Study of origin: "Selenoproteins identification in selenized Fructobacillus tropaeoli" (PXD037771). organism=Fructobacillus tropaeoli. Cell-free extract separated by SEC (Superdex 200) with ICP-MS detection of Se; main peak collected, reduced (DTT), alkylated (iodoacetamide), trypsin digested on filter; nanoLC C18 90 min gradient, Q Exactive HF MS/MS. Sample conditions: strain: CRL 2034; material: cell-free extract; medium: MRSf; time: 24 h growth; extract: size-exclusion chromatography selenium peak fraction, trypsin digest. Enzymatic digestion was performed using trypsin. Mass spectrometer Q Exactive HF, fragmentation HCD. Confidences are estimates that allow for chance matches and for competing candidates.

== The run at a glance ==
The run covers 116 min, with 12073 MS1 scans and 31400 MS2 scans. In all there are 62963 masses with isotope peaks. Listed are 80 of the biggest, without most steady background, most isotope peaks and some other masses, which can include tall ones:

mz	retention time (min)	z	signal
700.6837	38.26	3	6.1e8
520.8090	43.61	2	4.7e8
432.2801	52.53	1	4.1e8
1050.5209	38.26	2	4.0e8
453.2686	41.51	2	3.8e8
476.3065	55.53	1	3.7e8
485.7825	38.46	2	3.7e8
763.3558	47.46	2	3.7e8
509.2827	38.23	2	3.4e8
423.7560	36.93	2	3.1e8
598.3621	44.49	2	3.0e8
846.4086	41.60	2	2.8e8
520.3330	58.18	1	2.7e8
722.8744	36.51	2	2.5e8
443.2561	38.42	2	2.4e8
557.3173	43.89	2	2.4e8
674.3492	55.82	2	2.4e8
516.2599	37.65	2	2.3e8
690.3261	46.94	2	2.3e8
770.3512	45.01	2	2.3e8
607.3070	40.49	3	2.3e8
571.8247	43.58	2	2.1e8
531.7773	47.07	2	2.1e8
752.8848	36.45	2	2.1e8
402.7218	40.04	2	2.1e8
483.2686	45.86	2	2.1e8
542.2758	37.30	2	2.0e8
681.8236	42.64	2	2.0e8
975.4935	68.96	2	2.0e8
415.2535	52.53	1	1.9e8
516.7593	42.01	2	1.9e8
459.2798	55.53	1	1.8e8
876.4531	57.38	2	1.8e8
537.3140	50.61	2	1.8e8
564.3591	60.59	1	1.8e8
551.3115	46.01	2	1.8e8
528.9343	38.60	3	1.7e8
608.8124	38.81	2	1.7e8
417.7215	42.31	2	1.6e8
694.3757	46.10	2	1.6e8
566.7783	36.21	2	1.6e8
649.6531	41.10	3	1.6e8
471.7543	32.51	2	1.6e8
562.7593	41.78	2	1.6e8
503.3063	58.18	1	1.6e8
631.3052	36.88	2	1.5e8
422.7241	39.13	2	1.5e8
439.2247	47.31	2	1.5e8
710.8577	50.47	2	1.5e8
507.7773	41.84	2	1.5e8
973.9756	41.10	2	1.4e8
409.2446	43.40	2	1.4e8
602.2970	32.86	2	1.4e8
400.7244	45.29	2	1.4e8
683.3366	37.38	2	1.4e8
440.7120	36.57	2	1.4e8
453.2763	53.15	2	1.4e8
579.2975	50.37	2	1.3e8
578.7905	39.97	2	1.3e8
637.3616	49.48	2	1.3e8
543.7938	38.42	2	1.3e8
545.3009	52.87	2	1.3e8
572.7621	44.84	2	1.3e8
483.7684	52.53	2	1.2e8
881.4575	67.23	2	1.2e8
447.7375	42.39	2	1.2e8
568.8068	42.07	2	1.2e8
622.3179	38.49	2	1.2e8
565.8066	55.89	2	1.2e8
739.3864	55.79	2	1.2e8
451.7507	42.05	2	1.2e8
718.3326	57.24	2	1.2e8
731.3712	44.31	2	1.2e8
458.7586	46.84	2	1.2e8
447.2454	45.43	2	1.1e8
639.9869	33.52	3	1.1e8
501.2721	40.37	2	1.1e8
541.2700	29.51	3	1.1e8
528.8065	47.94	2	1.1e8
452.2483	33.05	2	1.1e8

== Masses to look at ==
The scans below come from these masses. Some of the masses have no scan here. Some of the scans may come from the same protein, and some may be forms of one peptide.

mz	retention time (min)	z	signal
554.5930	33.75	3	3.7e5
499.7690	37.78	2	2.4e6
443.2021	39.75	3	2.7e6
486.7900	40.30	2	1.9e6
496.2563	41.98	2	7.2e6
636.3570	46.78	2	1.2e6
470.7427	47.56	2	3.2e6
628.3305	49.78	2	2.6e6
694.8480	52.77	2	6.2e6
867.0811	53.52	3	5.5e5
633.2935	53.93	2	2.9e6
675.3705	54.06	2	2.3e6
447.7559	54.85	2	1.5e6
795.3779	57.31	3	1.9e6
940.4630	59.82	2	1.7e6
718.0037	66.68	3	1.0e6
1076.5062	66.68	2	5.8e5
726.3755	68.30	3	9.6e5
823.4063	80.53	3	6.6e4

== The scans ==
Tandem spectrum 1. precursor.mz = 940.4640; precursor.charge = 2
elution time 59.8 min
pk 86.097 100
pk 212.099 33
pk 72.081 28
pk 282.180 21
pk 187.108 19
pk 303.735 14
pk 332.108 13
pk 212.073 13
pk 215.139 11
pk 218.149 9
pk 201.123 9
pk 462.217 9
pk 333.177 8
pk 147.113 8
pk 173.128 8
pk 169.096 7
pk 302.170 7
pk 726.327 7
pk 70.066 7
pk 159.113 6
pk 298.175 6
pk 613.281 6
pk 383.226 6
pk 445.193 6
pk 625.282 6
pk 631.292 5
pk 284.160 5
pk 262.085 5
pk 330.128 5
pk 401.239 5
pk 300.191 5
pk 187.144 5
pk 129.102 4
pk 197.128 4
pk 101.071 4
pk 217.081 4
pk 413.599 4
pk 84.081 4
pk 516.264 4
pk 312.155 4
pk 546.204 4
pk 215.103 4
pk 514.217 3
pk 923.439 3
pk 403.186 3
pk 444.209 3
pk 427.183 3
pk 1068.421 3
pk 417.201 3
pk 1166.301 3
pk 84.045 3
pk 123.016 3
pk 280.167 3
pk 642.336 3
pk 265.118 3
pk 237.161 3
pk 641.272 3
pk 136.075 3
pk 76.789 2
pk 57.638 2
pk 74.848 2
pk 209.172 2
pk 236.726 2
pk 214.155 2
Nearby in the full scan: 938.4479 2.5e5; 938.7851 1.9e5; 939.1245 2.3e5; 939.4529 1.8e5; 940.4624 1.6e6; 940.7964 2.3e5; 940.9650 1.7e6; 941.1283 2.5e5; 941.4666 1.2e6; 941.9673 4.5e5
Best candidate: VSLTDDVDLPVTYEDAK
Conf.: confident
Source protein: Oligopeptidase F (R53137_KAKDMLNK_01065, A0ABN9YU91)
Identified fragments: 70.066 is imm. P; 72.081 is imm. V; 84.045 is imm. E-H2O; 84.081 is imm. K-NH3; 86.097 is imm. L/I; 129.102 is y1-H2O; 136.075 is imm. Y; 147.113 is y1; 159.113 is a2; 169.096 is b2-H2O; 187.108 is b2; 187.144 is int(LT-CO); 197.128 is int(PV); 201.123 is y2-NH3; 215.103 is int(DV); 215.139 is int(LT); 217.081 is int(TD); 218.149 is y2; 265.118 is int(TY); 280.167 is int(PVT-H2O); 282.180 is b3-H2O; 284.160 is int(SLT-H2O); 298.175 is int(PVT); 300.191 is b3; 302.170 is int(SLT); 330.128 is int(DDV); 332.108 is int(TDD); 333.177 is y3; 383.226 is b4-H2O; 401.239 is b4; 444.209 is y4-H2O; 445.193 is y4-NH3; 462.217 is y4; 516.264 is b5; 613.281 is b6-H2O; 625.282 is y5; 631.292 is b6; 726.327 is y6

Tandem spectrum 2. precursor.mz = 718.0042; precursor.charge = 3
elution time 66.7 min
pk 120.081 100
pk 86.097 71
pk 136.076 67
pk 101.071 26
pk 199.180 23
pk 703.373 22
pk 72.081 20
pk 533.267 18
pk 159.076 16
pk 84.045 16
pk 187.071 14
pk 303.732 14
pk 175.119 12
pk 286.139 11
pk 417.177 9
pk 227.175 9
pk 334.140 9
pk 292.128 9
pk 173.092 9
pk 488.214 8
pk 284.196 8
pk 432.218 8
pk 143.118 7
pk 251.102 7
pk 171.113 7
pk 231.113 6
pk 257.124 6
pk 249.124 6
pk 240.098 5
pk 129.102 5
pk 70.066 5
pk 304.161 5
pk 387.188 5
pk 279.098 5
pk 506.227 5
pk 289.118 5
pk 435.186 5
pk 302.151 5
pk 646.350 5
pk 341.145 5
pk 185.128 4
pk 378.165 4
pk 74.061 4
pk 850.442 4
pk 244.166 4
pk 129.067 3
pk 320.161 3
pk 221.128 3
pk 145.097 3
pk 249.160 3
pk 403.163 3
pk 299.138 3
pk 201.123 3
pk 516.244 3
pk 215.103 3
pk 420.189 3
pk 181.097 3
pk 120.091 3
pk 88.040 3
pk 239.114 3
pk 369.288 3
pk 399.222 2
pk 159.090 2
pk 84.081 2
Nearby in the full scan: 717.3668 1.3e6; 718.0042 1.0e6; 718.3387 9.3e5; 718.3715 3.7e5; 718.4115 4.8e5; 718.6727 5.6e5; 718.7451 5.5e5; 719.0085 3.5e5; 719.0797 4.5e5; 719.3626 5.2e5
Best candidate: DAFTAVDYYQQFGLTQER
Conf.: confident
Source protein: Aspartate carbamoyltransferase (pyrB, A0A3F3GYK4)
Identified fragments: 72.081 is imm. V; 74.061 is imm. T; 84.045 is imm. E-H2O; 86.097 is imm. L/I; 88.040 is a1; 101.071 is imm. Q; 120.081 is imm. F; 136.076 is imm. Y; 143.118 is int(AV-CO); 145.097 is int(TA-CO); 159.076 is a2; 171.113 is int(AV); 173.092 is int(TA); 175.119 is y1; 187.071 is b2; 215.103 is int(VD); 221.128 is int(FT-CO); 231.113 is int(FT-H2O); 249.124 is int(FT); 251.102 is int(DY-CO); 257.124 is int(QQ); 279.098 is int(DY); 286.139 is int(AVD); 292.128 is int(YQ); 302.151 is int(AFT-H2O); 304.161 is y2; 320.161 is int(AFT); 334.140 is b3; 378.165 is int(VDY); 387.188 is int(TAVD); 417.177 is b4-H2O; 420.189 is int(YQQ); 432.218 is y3; 435.186 is b4; 488.214 is b5-H2O; 506.227 is b5; 516.244 is y4-NH3; 533.267 is y4; 646.350 is y5; 703.373 is y6; 850.442 is y7

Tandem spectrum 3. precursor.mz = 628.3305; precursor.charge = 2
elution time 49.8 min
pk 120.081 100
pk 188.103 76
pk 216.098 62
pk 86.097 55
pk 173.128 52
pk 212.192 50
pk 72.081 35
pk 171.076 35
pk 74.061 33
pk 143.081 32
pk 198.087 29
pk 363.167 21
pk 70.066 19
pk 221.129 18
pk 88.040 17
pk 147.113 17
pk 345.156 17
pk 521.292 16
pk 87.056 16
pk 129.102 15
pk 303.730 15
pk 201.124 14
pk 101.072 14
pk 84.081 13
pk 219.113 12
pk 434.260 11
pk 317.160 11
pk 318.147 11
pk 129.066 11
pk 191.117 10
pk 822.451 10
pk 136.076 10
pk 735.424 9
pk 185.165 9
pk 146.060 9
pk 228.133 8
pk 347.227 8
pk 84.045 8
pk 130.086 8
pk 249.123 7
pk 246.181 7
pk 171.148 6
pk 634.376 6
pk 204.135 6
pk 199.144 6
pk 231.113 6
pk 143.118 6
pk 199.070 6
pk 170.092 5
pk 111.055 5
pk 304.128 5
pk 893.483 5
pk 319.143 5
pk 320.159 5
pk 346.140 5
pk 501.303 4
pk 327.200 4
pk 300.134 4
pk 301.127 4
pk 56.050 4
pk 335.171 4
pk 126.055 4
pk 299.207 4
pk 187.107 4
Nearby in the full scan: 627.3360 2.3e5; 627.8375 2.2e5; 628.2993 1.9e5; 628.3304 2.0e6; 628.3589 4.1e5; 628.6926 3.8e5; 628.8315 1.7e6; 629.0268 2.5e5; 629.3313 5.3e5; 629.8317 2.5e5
Best candidate: NTFASTLSSTVK
Conf.: confident
Source protein: Oligopeptidase F (R53137_KAKDMLNK_01065, A0ABN9YU91)
Identified fragments: 72.081 is imm. V; 74.061 is imm. T; 84.081 is imm. K-NH3; 86.097 is imm. L/I; 87.056 is a1; 120.081 is imm. F; 129.102 is y1-H2O; 130.086 is y1-NH3; 147.113 is y1; 173.128 is int(LS-CO); 188.103 is a2; 191.117 is int(FA-CO); 198.087 is b2-H2O; 199.070 is b2-NH3; 201.124 is int(LS); 216.098 is b2; 219.113 is int(FA); 221.129 is int(TF-CO); 231.113 is int(TF-H2O); 246.181 is y2; 249.123 is int(TF); 320.159 is int(TFA); 335.171 is a3; 345.156 is b3-H2O; 346.140 is b3-NH3; 347.227 is y3; 363.167 is b3; 434.260 is y4; 521.292 is y5; 634.376 is y6; 735.424 is y7; 822.451 is y8

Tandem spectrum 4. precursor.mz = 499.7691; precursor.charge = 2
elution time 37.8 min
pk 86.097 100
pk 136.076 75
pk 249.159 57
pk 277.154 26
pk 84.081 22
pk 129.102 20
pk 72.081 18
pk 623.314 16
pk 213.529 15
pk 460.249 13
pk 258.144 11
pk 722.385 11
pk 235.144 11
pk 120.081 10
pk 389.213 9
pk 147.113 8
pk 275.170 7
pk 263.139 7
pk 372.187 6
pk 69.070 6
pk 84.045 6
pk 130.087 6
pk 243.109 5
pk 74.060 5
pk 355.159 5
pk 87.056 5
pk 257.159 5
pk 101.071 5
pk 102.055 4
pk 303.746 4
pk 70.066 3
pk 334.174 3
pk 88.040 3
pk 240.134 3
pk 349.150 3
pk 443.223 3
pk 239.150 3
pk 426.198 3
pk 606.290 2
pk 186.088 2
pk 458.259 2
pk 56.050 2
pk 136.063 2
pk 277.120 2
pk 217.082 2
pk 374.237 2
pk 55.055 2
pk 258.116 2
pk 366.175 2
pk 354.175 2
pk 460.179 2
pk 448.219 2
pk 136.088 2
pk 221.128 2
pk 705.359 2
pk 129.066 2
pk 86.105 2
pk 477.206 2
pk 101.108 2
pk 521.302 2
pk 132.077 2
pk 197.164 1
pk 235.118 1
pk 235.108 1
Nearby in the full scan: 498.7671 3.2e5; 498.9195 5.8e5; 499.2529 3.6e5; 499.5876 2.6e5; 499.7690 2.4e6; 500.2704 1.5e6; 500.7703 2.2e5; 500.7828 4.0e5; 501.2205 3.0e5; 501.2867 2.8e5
Best candidate: IYVYANQK
Conf.: confident
Source protein: Oligopeptidase F (R53137_KAKDMLNK_01065, A0ABN9YU91)
Identified fragments: 72.081 is imm. V; 84.045 is imm. Q-NH3; 84.081 is imm. K-NH3; 86.097 is imm. L/I; 87.056 is imm. N; 101.071 is imm. Q; 101.108 is imm. K; 129.102 is y1-H2O; 130.087 is y1-NH3; 136.076 is imm. Y; 147.113 is y1; 186.088 is int(AN); 235.108 is int(YA); 235.144 is int(YV-CO); 243.109 is int(NQ); 249.159 is a2; 257.159 is y2-H2O; 258.144 is y2-NH3; 263.139 is int(YV); 275.170 is y2; 277.154 is b2; 334.174 is int(VYA); 349.150 is int(YAN); 372.187 is y3-NH3; 389.213 is y3; 426.198 is int(YVY); 443.223 is y7(2+); 448.219 is int(VYAN); 460.249 is y4; 477.206 is int(YANQ); 606.290 is y5-NH3; 623.314 is y5; 705.359 is y6-NH3; 722.385 is y6

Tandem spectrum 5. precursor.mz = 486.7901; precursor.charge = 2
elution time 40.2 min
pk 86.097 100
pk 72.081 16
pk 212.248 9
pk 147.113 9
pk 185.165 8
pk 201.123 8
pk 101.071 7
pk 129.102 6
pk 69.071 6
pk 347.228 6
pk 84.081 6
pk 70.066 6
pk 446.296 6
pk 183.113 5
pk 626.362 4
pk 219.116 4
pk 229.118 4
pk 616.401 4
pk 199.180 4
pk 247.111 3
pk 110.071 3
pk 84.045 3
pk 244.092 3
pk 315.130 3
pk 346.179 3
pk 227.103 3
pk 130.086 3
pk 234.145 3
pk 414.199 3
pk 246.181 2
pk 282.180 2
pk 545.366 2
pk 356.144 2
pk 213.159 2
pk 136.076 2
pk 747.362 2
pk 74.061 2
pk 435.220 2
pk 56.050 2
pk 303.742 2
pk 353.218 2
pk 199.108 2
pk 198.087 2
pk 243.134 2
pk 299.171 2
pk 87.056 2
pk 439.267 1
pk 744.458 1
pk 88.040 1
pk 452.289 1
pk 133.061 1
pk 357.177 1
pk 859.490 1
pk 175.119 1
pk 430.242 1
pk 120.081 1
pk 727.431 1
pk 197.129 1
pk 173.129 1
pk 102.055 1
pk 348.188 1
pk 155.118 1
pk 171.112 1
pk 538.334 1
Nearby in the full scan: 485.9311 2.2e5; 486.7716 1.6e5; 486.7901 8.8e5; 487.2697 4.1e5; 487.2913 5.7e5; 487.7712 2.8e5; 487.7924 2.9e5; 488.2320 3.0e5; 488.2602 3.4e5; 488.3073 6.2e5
Best candidate: IDQAVVTVK
Conf.: confident
Source protein: Adenine-specific DNA N6-methylase (YtxK) (R53137_KAKDMLNK_01336, A0ABM9MZP2)
Identified fragments: 72.081 is imm. V; 74.061 is imm. T; 84.045 is imm. Q-NH3; 84.081 is imm. K-NH3; 86.097 is imm. L/I; 88.040 is imm. D; 101.071 is imm. Q; 129.102 is y1-H2O; 130.086 is y1-NH3; 147.113 is y1; 171.112 is int(AV); 201.123 is a2; 229.118 is b2; 244.092 is int(DQ); 246.181 is y2; 299.171 is int(QAV); 315.130 is int(DQA); 347.228 is y3; 357.177 is b3; 414.199 is int(DQAV); 430.242 is y8(2+); 446.296 is y4; 545.366 is y5; 616.401 is y6; 727.431 is y7-NH3; 744.458 is y7; 859.490 is y8

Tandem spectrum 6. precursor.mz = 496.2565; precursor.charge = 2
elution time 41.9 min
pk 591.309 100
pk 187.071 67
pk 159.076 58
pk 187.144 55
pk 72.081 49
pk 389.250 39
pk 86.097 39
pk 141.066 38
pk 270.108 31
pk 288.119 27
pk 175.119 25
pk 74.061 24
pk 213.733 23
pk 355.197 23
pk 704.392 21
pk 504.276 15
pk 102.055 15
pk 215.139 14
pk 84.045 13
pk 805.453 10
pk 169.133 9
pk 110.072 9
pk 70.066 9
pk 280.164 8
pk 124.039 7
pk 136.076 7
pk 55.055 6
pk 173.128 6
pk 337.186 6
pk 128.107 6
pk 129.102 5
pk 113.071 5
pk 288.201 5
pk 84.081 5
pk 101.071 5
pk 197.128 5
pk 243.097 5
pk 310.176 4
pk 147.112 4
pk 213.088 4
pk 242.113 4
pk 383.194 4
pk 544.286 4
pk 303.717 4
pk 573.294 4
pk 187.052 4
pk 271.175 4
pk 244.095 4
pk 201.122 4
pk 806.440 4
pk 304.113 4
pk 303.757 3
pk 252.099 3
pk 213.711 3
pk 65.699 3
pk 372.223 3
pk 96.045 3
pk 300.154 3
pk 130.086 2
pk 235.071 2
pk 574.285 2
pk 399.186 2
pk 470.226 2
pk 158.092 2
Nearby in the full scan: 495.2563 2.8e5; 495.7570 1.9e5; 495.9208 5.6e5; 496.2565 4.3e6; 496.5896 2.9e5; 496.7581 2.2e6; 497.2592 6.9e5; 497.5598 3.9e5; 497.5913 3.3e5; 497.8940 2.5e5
Best candidate: GETLSDTLR
Conf.: confident
Source protein: Aspartate carbamoyltransferase (pyrB, A0A3F3GYK4)
Identified fragments: 74.061 is imm. T; 84.045 is imm. E-H2O; 86.097 is imm. L/I; 102.055 is imm. E; 158.092 is y1-NH3; 159.076 is a2; 173.128 is int(LS-CO); 175.119 is y1; 187.071 is b2; 187.144 is int(TL-CO); 197.128 is int(TL-H2O); 201.122 is int(LS); 215.139 is int(TL); 270.108 is b3-H2O; 271.175 is y2-NH3; 288.119 is b3; 288.201 is y2; 304.113 is int(SDT); 372.223 is y3-NH3; 383.194 is b4-H2O; 389.250 is y3; 470.226 is b5-H2O; 504.276 is y4; 573.294 is y5-H2O; 574.285 is y5-NH3; 591.309 is y5; 704.392 is y6

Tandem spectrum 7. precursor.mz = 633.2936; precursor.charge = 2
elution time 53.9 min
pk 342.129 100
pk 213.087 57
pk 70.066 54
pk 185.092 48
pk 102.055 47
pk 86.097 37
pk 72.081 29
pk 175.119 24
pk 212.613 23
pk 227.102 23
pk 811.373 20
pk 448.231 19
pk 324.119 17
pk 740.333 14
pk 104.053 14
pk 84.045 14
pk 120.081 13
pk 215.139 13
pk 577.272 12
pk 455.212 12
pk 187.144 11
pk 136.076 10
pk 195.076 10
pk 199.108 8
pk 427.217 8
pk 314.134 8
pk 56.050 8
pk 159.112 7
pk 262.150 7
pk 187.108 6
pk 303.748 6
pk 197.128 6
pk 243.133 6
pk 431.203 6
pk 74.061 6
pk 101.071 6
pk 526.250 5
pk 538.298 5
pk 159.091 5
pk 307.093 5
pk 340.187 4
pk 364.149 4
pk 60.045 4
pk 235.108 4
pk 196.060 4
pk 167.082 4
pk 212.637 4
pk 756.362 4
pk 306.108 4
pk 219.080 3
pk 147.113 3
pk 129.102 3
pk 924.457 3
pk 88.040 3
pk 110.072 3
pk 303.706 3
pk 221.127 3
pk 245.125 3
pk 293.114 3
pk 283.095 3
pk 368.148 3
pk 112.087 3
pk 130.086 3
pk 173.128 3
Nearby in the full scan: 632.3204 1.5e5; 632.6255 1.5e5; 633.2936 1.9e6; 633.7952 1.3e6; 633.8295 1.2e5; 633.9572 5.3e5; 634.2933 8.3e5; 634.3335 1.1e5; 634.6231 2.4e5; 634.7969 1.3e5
Best candidate: DPEIAYEWSR
Conf.: confident
Source protein: Oligopeptidase F (R53137_KAKDMLNK_01065, A0ABN9YU91)
Identified fragments: 60.045 is imm. S; 70.066 is imm. P; 84.045 is imm. E-H2O; 86.097 is imm. L/I; 88.040 is a1; 102.055 is imm. E; 112.087 is imm. R-NH3; 136.076 is imm. Y; 159.091 is imm. W; 175.119 is y1; 185.092 is a2; 195.076 is b2-H2O; 199.108 is int(PE-CO); 213.087 is b2; 215.139 is int(EI-CO); 227.102 is int(PE); 235.108 is int(AY); 243.133 is int(EI); 245.125 is y2-NH3; 262.150 is y2; 293.114 is int(YE); 314.134 is a3; 324.119 is b3-H2O; 340.187 is int(PEI); 342.129 is b3; 364.149 is int(AYE); 427.217 is a4; 431.203 is y3-NH3; 448.231 is y3; 455.212 is b4; 526.250 is b5; 577.272 is y4; 740.333 is y5; 811.373 is y6; 924.457 is y7

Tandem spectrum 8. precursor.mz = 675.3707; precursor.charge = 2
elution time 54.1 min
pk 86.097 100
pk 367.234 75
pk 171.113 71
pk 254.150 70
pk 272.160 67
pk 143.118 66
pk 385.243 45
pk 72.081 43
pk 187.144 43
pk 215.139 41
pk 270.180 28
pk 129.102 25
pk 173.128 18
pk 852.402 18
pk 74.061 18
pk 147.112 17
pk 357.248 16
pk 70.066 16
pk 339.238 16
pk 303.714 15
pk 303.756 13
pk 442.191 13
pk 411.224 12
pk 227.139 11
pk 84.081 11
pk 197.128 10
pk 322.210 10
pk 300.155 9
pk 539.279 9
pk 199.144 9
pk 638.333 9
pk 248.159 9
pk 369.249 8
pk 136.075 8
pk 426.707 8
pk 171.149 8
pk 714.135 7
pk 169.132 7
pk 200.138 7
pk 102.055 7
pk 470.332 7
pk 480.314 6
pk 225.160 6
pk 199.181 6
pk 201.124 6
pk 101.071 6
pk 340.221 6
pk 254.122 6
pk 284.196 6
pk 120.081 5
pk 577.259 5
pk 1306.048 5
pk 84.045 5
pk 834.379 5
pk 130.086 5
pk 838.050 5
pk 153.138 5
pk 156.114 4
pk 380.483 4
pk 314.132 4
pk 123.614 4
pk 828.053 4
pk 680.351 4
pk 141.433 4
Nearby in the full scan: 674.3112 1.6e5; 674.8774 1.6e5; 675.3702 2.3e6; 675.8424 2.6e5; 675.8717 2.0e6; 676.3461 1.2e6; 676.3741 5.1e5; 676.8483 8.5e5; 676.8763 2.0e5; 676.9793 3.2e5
Best candidate: GITILPSEGAYTK
Conf.: confident
Source protein: Contains DUF161 and DUF2179 domains (YitT) (R53137_KAKDMLNK_00530, A0ABM9MRI8)
Identified fragments: 70.066 is imm. P; 74.061 is imm. T; 84.045 is imm. E-H2O; 84.081 is imm. K-NH3; 86.097 is imm. L/I; 102.055 is imm. E; 129.102 is y1-H2O; 130.086 is y1-NH3; 136.075 is imm. Y; 143.118 is a2; 147.112 is y1; 171.113 is b2; 187.144 is int(IT-CO); 197.128 is int(IT-H2O); 215.139 is int(IT); 248.159 is y2; 254.150 is b3-H2O; 272.160 is b3; 314.132 is int(PSE); 357.248 is a4; 367.234 is b4-H2O; 385.243 is b4; 411.224 is y3; 426.707 is y8(2+); 442.191 is int(PSEGA); 480.314 is b5-H2O; 539.279 is y5; 852.402 is y8

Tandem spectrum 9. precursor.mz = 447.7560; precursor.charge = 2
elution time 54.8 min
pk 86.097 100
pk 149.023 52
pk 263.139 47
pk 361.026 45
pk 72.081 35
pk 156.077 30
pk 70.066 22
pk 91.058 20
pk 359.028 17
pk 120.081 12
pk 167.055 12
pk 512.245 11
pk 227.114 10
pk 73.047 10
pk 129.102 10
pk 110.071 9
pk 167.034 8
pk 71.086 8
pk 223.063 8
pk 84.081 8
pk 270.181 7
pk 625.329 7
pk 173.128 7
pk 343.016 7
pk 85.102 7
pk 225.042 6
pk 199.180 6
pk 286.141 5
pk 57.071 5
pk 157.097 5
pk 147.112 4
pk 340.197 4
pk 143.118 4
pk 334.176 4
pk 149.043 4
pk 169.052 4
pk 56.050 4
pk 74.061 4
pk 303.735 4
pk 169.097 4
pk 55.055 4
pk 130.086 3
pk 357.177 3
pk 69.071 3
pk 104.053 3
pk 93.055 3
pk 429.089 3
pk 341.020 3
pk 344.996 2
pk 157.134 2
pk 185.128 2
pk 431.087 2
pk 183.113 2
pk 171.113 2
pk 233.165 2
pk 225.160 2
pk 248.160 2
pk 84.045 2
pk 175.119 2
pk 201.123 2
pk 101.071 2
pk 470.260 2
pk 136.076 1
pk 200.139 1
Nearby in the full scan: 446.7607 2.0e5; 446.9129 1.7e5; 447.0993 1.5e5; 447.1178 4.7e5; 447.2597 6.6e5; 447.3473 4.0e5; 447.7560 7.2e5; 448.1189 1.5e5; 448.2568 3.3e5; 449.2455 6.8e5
Best candidate: VGIIGDLAH
Conf.: likely
Source protein: Aspartate carbamoyltransferase (pyrB, A0A3F3GYK4), if the peptide is right
Identified fragments: 72.081 is imm. V; 86.097 is imm. L/I; 110.071 is imm. H; 129.102 is a2; 156.077 is y1; 157.097 is b2; 227.114 is y2; 270.181 is b3; 286.141 is int(IGD); 340.197 is y3; 357.177 is int(GDLA); 512.245 is y5; 625.329 is y6

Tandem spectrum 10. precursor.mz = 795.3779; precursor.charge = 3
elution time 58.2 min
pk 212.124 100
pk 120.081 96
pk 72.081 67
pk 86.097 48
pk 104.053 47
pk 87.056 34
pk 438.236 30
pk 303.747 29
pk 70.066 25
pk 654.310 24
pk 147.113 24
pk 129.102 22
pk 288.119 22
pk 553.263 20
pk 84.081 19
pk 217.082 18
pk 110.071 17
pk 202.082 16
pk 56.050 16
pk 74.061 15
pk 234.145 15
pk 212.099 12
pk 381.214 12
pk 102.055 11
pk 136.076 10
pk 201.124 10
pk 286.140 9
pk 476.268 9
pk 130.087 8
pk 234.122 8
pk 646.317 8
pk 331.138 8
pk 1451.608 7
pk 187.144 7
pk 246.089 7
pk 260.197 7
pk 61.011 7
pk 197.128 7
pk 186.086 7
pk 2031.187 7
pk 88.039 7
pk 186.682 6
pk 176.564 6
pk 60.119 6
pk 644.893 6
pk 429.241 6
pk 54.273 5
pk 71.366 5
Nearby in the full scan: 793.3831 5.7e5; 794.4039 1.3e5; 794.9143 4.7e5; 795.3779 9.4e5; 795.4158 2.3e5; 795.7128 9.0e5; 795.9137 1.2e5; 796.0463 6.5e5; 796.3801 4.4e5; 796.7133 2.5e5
Best candidate: unidentified

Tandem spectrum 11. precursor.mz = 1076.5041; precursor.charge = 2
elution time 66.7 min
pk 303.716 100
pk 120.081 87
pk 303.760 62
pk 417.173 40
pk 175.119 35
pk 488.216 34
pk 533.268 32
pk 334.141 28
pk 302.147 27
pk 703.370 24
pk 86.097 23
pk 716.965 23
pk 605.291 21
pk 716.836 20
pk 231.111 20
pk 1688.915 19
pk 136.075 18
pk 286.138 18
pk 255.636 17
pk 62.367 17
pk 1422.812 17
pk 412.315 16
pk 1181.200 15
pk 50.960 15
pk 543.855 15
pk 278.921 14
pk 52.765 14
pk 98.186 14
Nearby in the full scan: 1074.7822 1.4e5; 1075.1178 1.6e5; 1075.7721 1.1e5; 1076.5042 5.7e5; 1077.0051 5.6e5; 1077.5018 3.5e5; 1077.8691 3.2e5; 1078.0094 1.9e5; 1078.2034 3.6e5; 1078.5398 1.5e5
The same neutral mass as scan 2, at another charge and at about the same time. The peaks in common include that scan's b3, y1, y4 and y6.
Best candidate: DAFTAVDYYQQFGLTQER
Conf.: probable
Source protein: Aspartate carbamoyltransferase (pyrB, A0A3F3GYK4)
Identified fragments: 86.097 is imm. L/I; 120.081 is imm. F; 136.075 is imm. Y; 175.119 is y1; 286.138 is int(AVD); 334.141 is b3; 417.173 is b4-H2O; 488.216 is b5-H2O; 533.268 is y4; 605.291 is b6; 703.370 is y6; 716.836 is y11(2+)

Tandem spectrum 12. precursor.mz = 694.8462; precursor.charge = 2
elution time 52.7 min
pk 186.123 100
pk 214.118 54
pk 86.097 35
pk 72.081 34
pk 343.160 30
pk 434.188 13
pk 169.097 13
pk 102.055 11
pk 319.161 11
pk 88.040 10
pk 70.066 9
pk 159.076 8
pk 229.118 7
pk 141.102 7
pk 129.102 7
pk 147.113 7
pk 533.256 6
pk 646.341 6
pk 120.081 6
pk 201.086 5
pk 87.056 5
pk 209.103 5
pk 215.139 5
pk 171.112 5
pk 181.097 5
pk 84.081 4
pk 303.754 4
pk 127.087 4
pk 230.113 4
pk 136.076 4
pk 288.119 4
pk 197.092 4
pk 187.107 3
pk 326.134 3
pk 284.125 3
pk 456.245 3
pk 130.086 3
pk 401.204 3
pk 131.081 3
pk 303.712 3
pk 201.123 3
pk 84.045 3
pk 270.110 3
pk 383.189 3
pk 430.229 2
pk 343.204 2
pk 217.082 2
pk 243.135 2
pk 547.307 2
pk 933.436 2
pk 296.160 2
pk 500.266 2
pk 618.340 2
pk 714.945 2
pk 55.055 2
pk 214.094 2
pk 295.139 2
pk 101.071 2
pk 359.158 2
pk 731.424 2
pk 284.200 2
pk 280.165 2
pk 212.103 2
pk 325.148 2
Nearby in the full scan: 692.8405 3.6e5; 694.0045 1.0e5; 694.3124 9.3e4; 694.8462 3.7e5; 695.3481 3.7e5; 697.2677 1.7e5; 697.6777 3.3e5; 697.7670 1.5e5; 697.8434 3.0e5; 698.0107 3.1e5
Best candidate: NVEIASELVDGDK
Conf.: confident
Source protein: Aspartate carbamoyltransferase (pyrB, A0A3F3GYK4)
Identified fragments: 72.081 is imm. V; 84.045 is imm. E-H2O; 84.081 is imm. K-NH3; 86.097 is imm. L/I; 87.056 is a1; 88.040 is imm. D; 102.055 is imm. E; 129.102 is y1-H2O; 130.086 is y1-NH3; 131.081 is int(AS-CO); 147.113 is y1; 159.076 is int(AS); 186.123 is a2; 197.092 is b2-NH3; 201.123 is int(VE-CO); 214.118 is b2; 215.139 is int(EI-CO); 217.082 is int(SE); 229.118 is int(VE); 243.135 is int(EI); 270.110 is int(ASE-H2O); 288.119 is int(ASE); 319.161 is y3; 325.148 is b3-H2O; 326.134 is b3-NH3; 343.160 is b3; 401.204 is int(EIAS); 434.188 is y4; 456.245 is b4; 533.256 is y5; 646.341 is y6

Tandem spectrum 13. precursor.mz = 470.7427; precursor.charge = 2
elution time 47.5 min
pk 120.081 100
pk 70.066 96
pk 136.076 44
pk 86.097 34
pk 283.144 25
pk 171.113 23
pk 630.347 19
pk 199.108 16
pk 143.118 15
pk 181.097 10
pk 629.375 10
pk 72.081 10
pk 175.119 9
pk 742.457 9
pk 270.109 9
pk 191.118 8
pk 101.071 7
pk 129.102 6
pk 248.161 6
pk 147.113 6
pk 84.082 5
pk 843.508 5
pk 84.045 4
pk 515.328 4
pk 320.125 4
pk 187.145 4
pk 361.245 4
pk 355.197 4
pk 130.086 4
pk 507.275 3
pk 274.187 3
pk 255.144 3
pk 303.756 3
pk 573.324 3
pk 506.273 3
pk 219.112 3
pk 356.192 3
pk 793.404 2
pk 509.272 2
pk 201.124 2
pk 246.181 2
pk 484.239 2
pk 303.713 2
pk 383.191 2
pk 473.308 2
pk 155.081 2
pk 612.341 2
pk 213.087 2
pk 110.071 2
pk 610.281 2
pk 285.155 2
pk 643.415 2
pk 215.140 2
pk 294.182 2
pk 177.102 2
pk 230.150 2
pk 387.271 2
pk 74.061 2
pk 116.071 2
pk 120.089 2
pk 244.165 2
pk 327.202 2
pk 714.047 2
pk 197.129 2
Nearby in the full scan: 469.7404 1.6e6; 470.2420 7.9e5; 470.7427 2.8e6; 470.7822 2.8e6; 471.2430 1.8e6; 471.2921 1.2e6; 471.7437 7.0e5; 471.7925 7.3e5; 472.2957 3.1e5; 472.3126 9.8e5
Best candidate: FYGPDLTK
Conf.: confident
Source protein: Oligopeptidase F (R53137_KAKDMLNK_01065, A0ABN9YU91)
Identified fragments: 70.066 is imm. P; 74.061 is imm. T; 84.082 is imm. K-NH3; 86.097 is imm. L/I; 120.081 is imm. F; 129.102 is y1-H2O; 130.086 is y1-NH3; 136.076 is imm. Y; 147.113 is y1; 155.081 is int(GP); 187.145 is int(LT-CO); 197.129 is int(LT-H2O); 213.087 is int(PD); 215.140 is int(LT); 230.150 is y2-H2O; 248.161 is y2; 270.109 is int(GPD); 283.144 is a2; 361.245 is y3; 383.191 is int(GPDL); 573.324 is y5; 612.341 is y6-H2O; 630.347 is y6; 793.404 is y7
Apparently also in the isolation window: PTINQLVR, charge 2, m/z 470.78; its peaks: 175.119 is y1; 199.108 is b2; 274.187 is y2; 387.271 is y3; 515.328 is y4; 629.375 is y5; 742.457 is y6; 843.508 is y7

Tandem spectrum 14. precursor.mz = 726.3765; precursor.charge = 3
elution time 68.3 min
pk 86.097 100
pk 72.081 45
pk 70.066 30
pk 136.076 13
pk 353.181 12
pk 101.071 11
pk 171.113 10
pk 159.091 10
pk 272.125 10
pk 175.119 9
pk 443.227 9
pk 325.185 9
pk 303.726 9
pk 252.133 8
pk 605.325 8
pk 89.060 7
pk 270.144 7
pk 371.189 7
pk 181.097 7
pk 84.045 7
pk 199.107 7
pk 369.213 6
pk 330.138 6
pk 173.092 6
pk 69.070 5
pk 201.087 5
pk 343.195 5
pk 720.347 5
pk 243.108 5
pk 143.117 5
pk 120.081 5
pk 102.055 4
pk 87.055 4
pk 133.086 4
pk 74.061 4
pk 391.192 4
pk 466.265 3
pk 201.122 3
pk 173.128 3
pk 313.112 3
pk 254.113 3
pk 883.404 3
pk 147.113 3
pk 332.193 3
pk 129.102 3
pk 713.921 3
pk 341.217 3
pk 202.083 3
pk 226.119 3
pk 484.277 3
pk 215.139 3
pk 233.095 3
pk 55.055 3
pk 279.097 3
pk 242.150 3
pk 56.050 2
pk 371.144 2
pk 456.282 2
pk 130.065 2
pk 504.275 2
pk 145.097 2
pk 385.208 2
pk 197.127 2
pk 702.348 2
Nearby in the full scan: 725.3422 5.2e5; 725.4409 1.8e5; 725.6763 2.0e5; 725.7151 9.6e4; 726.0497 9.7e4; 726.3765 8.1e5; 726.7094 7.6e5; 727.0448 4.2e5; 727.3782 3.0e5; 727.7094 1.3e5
Best candidate: EAAVLSNQIPTAVYDTLTDR
Conf.: confident
Source protein: Oligopeptidase F (R53137_KAKDMLNK_01065, A0ABN9YU91)
Identified fragments: 70.066 is imm. P; 72.081 is imm. V; 74.061 is imm. T; 84.045 is imm. E-H2O; 86.097 is imm. L/I; 87.055 is imm. N; 101.071 is imm. Q; 102.055 is a1; 136.076 is imm. Y; 143.117 is int(AV-CO); 171.113 is int(AV); 173.092 is a2; 173.128 is int(LS-CO); 175.119 is y1; 181.097 is int(PT-H2O); 197.127 is int(TL-H2O); 199.107 is int(PT); 201.087 is b2; 201.122 is int(LS); 202.083 is int(SN); 215.139 is int(TL); 242.150 is int(QI); 243.108 is int(NQ); 252.133 is int(PTA-H2O); 254.113 is b3-H2O; 270.144 is int(PTA); 272.125 is b3; 279.097 is int(YD); 330.138 is int(SNQ); 343.195 is a4; 353.181 is b4-H2O; 369.213 is int(PTAV); 371.189 is b4; 391.192 is y3; 443.227 is int(LSNQ); 456.282 is a5; 466.265 is b5-H2O; 484.277 is b5; 504.275 is y4; 605.325 is y5; 702.348 is y6-H2O; 720.347 is y6; 883.404 is y7

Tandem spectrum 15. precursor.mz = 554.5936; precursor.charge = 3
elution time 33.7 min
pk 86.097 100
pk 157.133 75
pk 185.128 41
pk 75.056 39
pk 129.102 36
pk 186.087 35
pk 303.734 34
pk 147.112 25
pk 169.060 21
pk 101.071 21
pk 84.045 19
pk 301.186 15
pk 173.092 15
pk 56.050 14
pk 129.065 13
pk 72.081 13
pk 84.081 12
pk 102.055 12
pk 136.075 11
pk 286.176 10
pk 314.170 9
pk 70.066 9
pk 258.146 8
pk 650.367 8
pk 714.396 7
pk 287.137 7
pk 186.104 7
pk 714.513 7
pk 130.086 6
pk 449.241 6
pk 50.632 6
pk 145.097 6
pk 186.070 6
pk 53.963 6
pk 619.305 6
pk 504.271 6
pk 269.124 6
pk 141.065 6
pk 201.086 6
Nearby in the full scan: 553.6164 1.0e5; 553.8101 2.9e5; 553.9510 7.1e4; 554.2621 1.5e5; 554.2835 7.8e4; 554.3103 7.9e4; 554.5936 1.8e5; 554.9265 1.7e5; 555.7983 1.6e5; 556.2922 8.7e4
Best candidate: unknown

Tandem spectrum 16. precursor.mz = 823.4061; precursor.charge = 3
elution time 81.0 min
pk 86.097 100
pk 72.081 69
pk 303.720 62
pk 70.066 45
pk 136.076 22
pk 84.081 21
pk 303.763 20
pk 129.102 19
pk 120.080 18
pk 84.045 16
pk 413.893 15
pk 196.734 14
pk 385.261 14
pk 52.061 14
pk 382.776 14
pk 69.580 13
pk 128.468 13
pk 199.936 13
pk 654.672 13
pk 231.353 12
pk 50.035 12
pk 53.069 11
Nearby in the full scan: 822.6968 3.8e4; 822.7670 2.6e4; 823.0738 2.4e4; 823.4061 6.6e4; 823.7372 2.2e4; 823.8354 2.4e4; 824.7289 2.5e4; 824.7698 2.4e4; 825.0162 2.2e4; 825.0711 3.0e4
Best candidate: unidentified

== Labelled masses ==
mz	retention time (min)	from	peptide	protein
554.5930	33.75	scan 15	unlabelled	-
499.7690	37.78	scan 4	IYVYANQK	Oligopeptidase F (A0ABN9YU91)
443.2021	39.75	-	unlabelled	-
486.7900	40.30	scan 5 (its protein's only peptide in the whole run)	IDQAVVTVK	Adenine-specific DNA N6-methylase (YtxK) (A0ABM9MZP2) (rests on one peptide)
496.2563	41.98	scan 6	GETLSDTLR	pyrB
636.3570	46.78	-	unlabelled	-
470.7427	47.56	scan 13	FYGPDLTK	Oligopeptidase F (A0ABN9YU91)
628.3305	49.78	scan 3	NTFASTLSSTVK	Oligopeptidase F (A0ABN9YU91)
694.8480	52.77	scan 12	NVEIASELVDGDK	pyrB
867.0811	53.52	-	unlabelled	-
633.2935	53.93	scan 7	DPEIAYEWSR	Oligopeptidase F (A0ABN9YU91)
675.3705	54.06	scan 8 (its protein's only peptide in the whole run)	GITILPSEGAYTK	Contains DUF161 and DUF2179 domains (YitT) (A0ABM9MRI8) (rests on one peptide)
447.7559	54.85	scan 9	VGIIGDLAH (uncertain)	pyrB, if the peptide is right
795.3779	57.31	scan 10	unlabelled	-
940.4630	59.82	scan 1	VSLTDDVDLPVTYEDAK	Oligopeptidase F (A0ABN9YU91)
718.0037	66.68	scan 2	DAFTAVDYYQQFGLTQER	pyrB
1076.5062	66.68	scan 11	DAFTAVDYYQQFGLTQER	pyrB
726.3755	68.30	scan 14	EAAVLSNQIPTAVYDTLTDR	Oligopeptidase F (A0ABN9YU91)
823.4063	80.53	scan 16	unlabelled	-

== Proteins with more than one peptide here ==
- Scans 1, 3, 4, 7, 13 and 14: 6 peptides of Oligopeptidase F (R53137_KAKDMLNK_01065, A0ABN9YU91). These scans cover residues 92-99, 247-258, 274-293, 324-340 and 513-530 of its 617 residues.
- Scans 2, 6, 11 and 12: 3 peptides of Aspartate carbamoyltransferase (pyrB, A0A3F3GYK4). These scans cover residues 82-90, 230-247 and 266-278 of its 310 residues. Scan 9 may belong here too.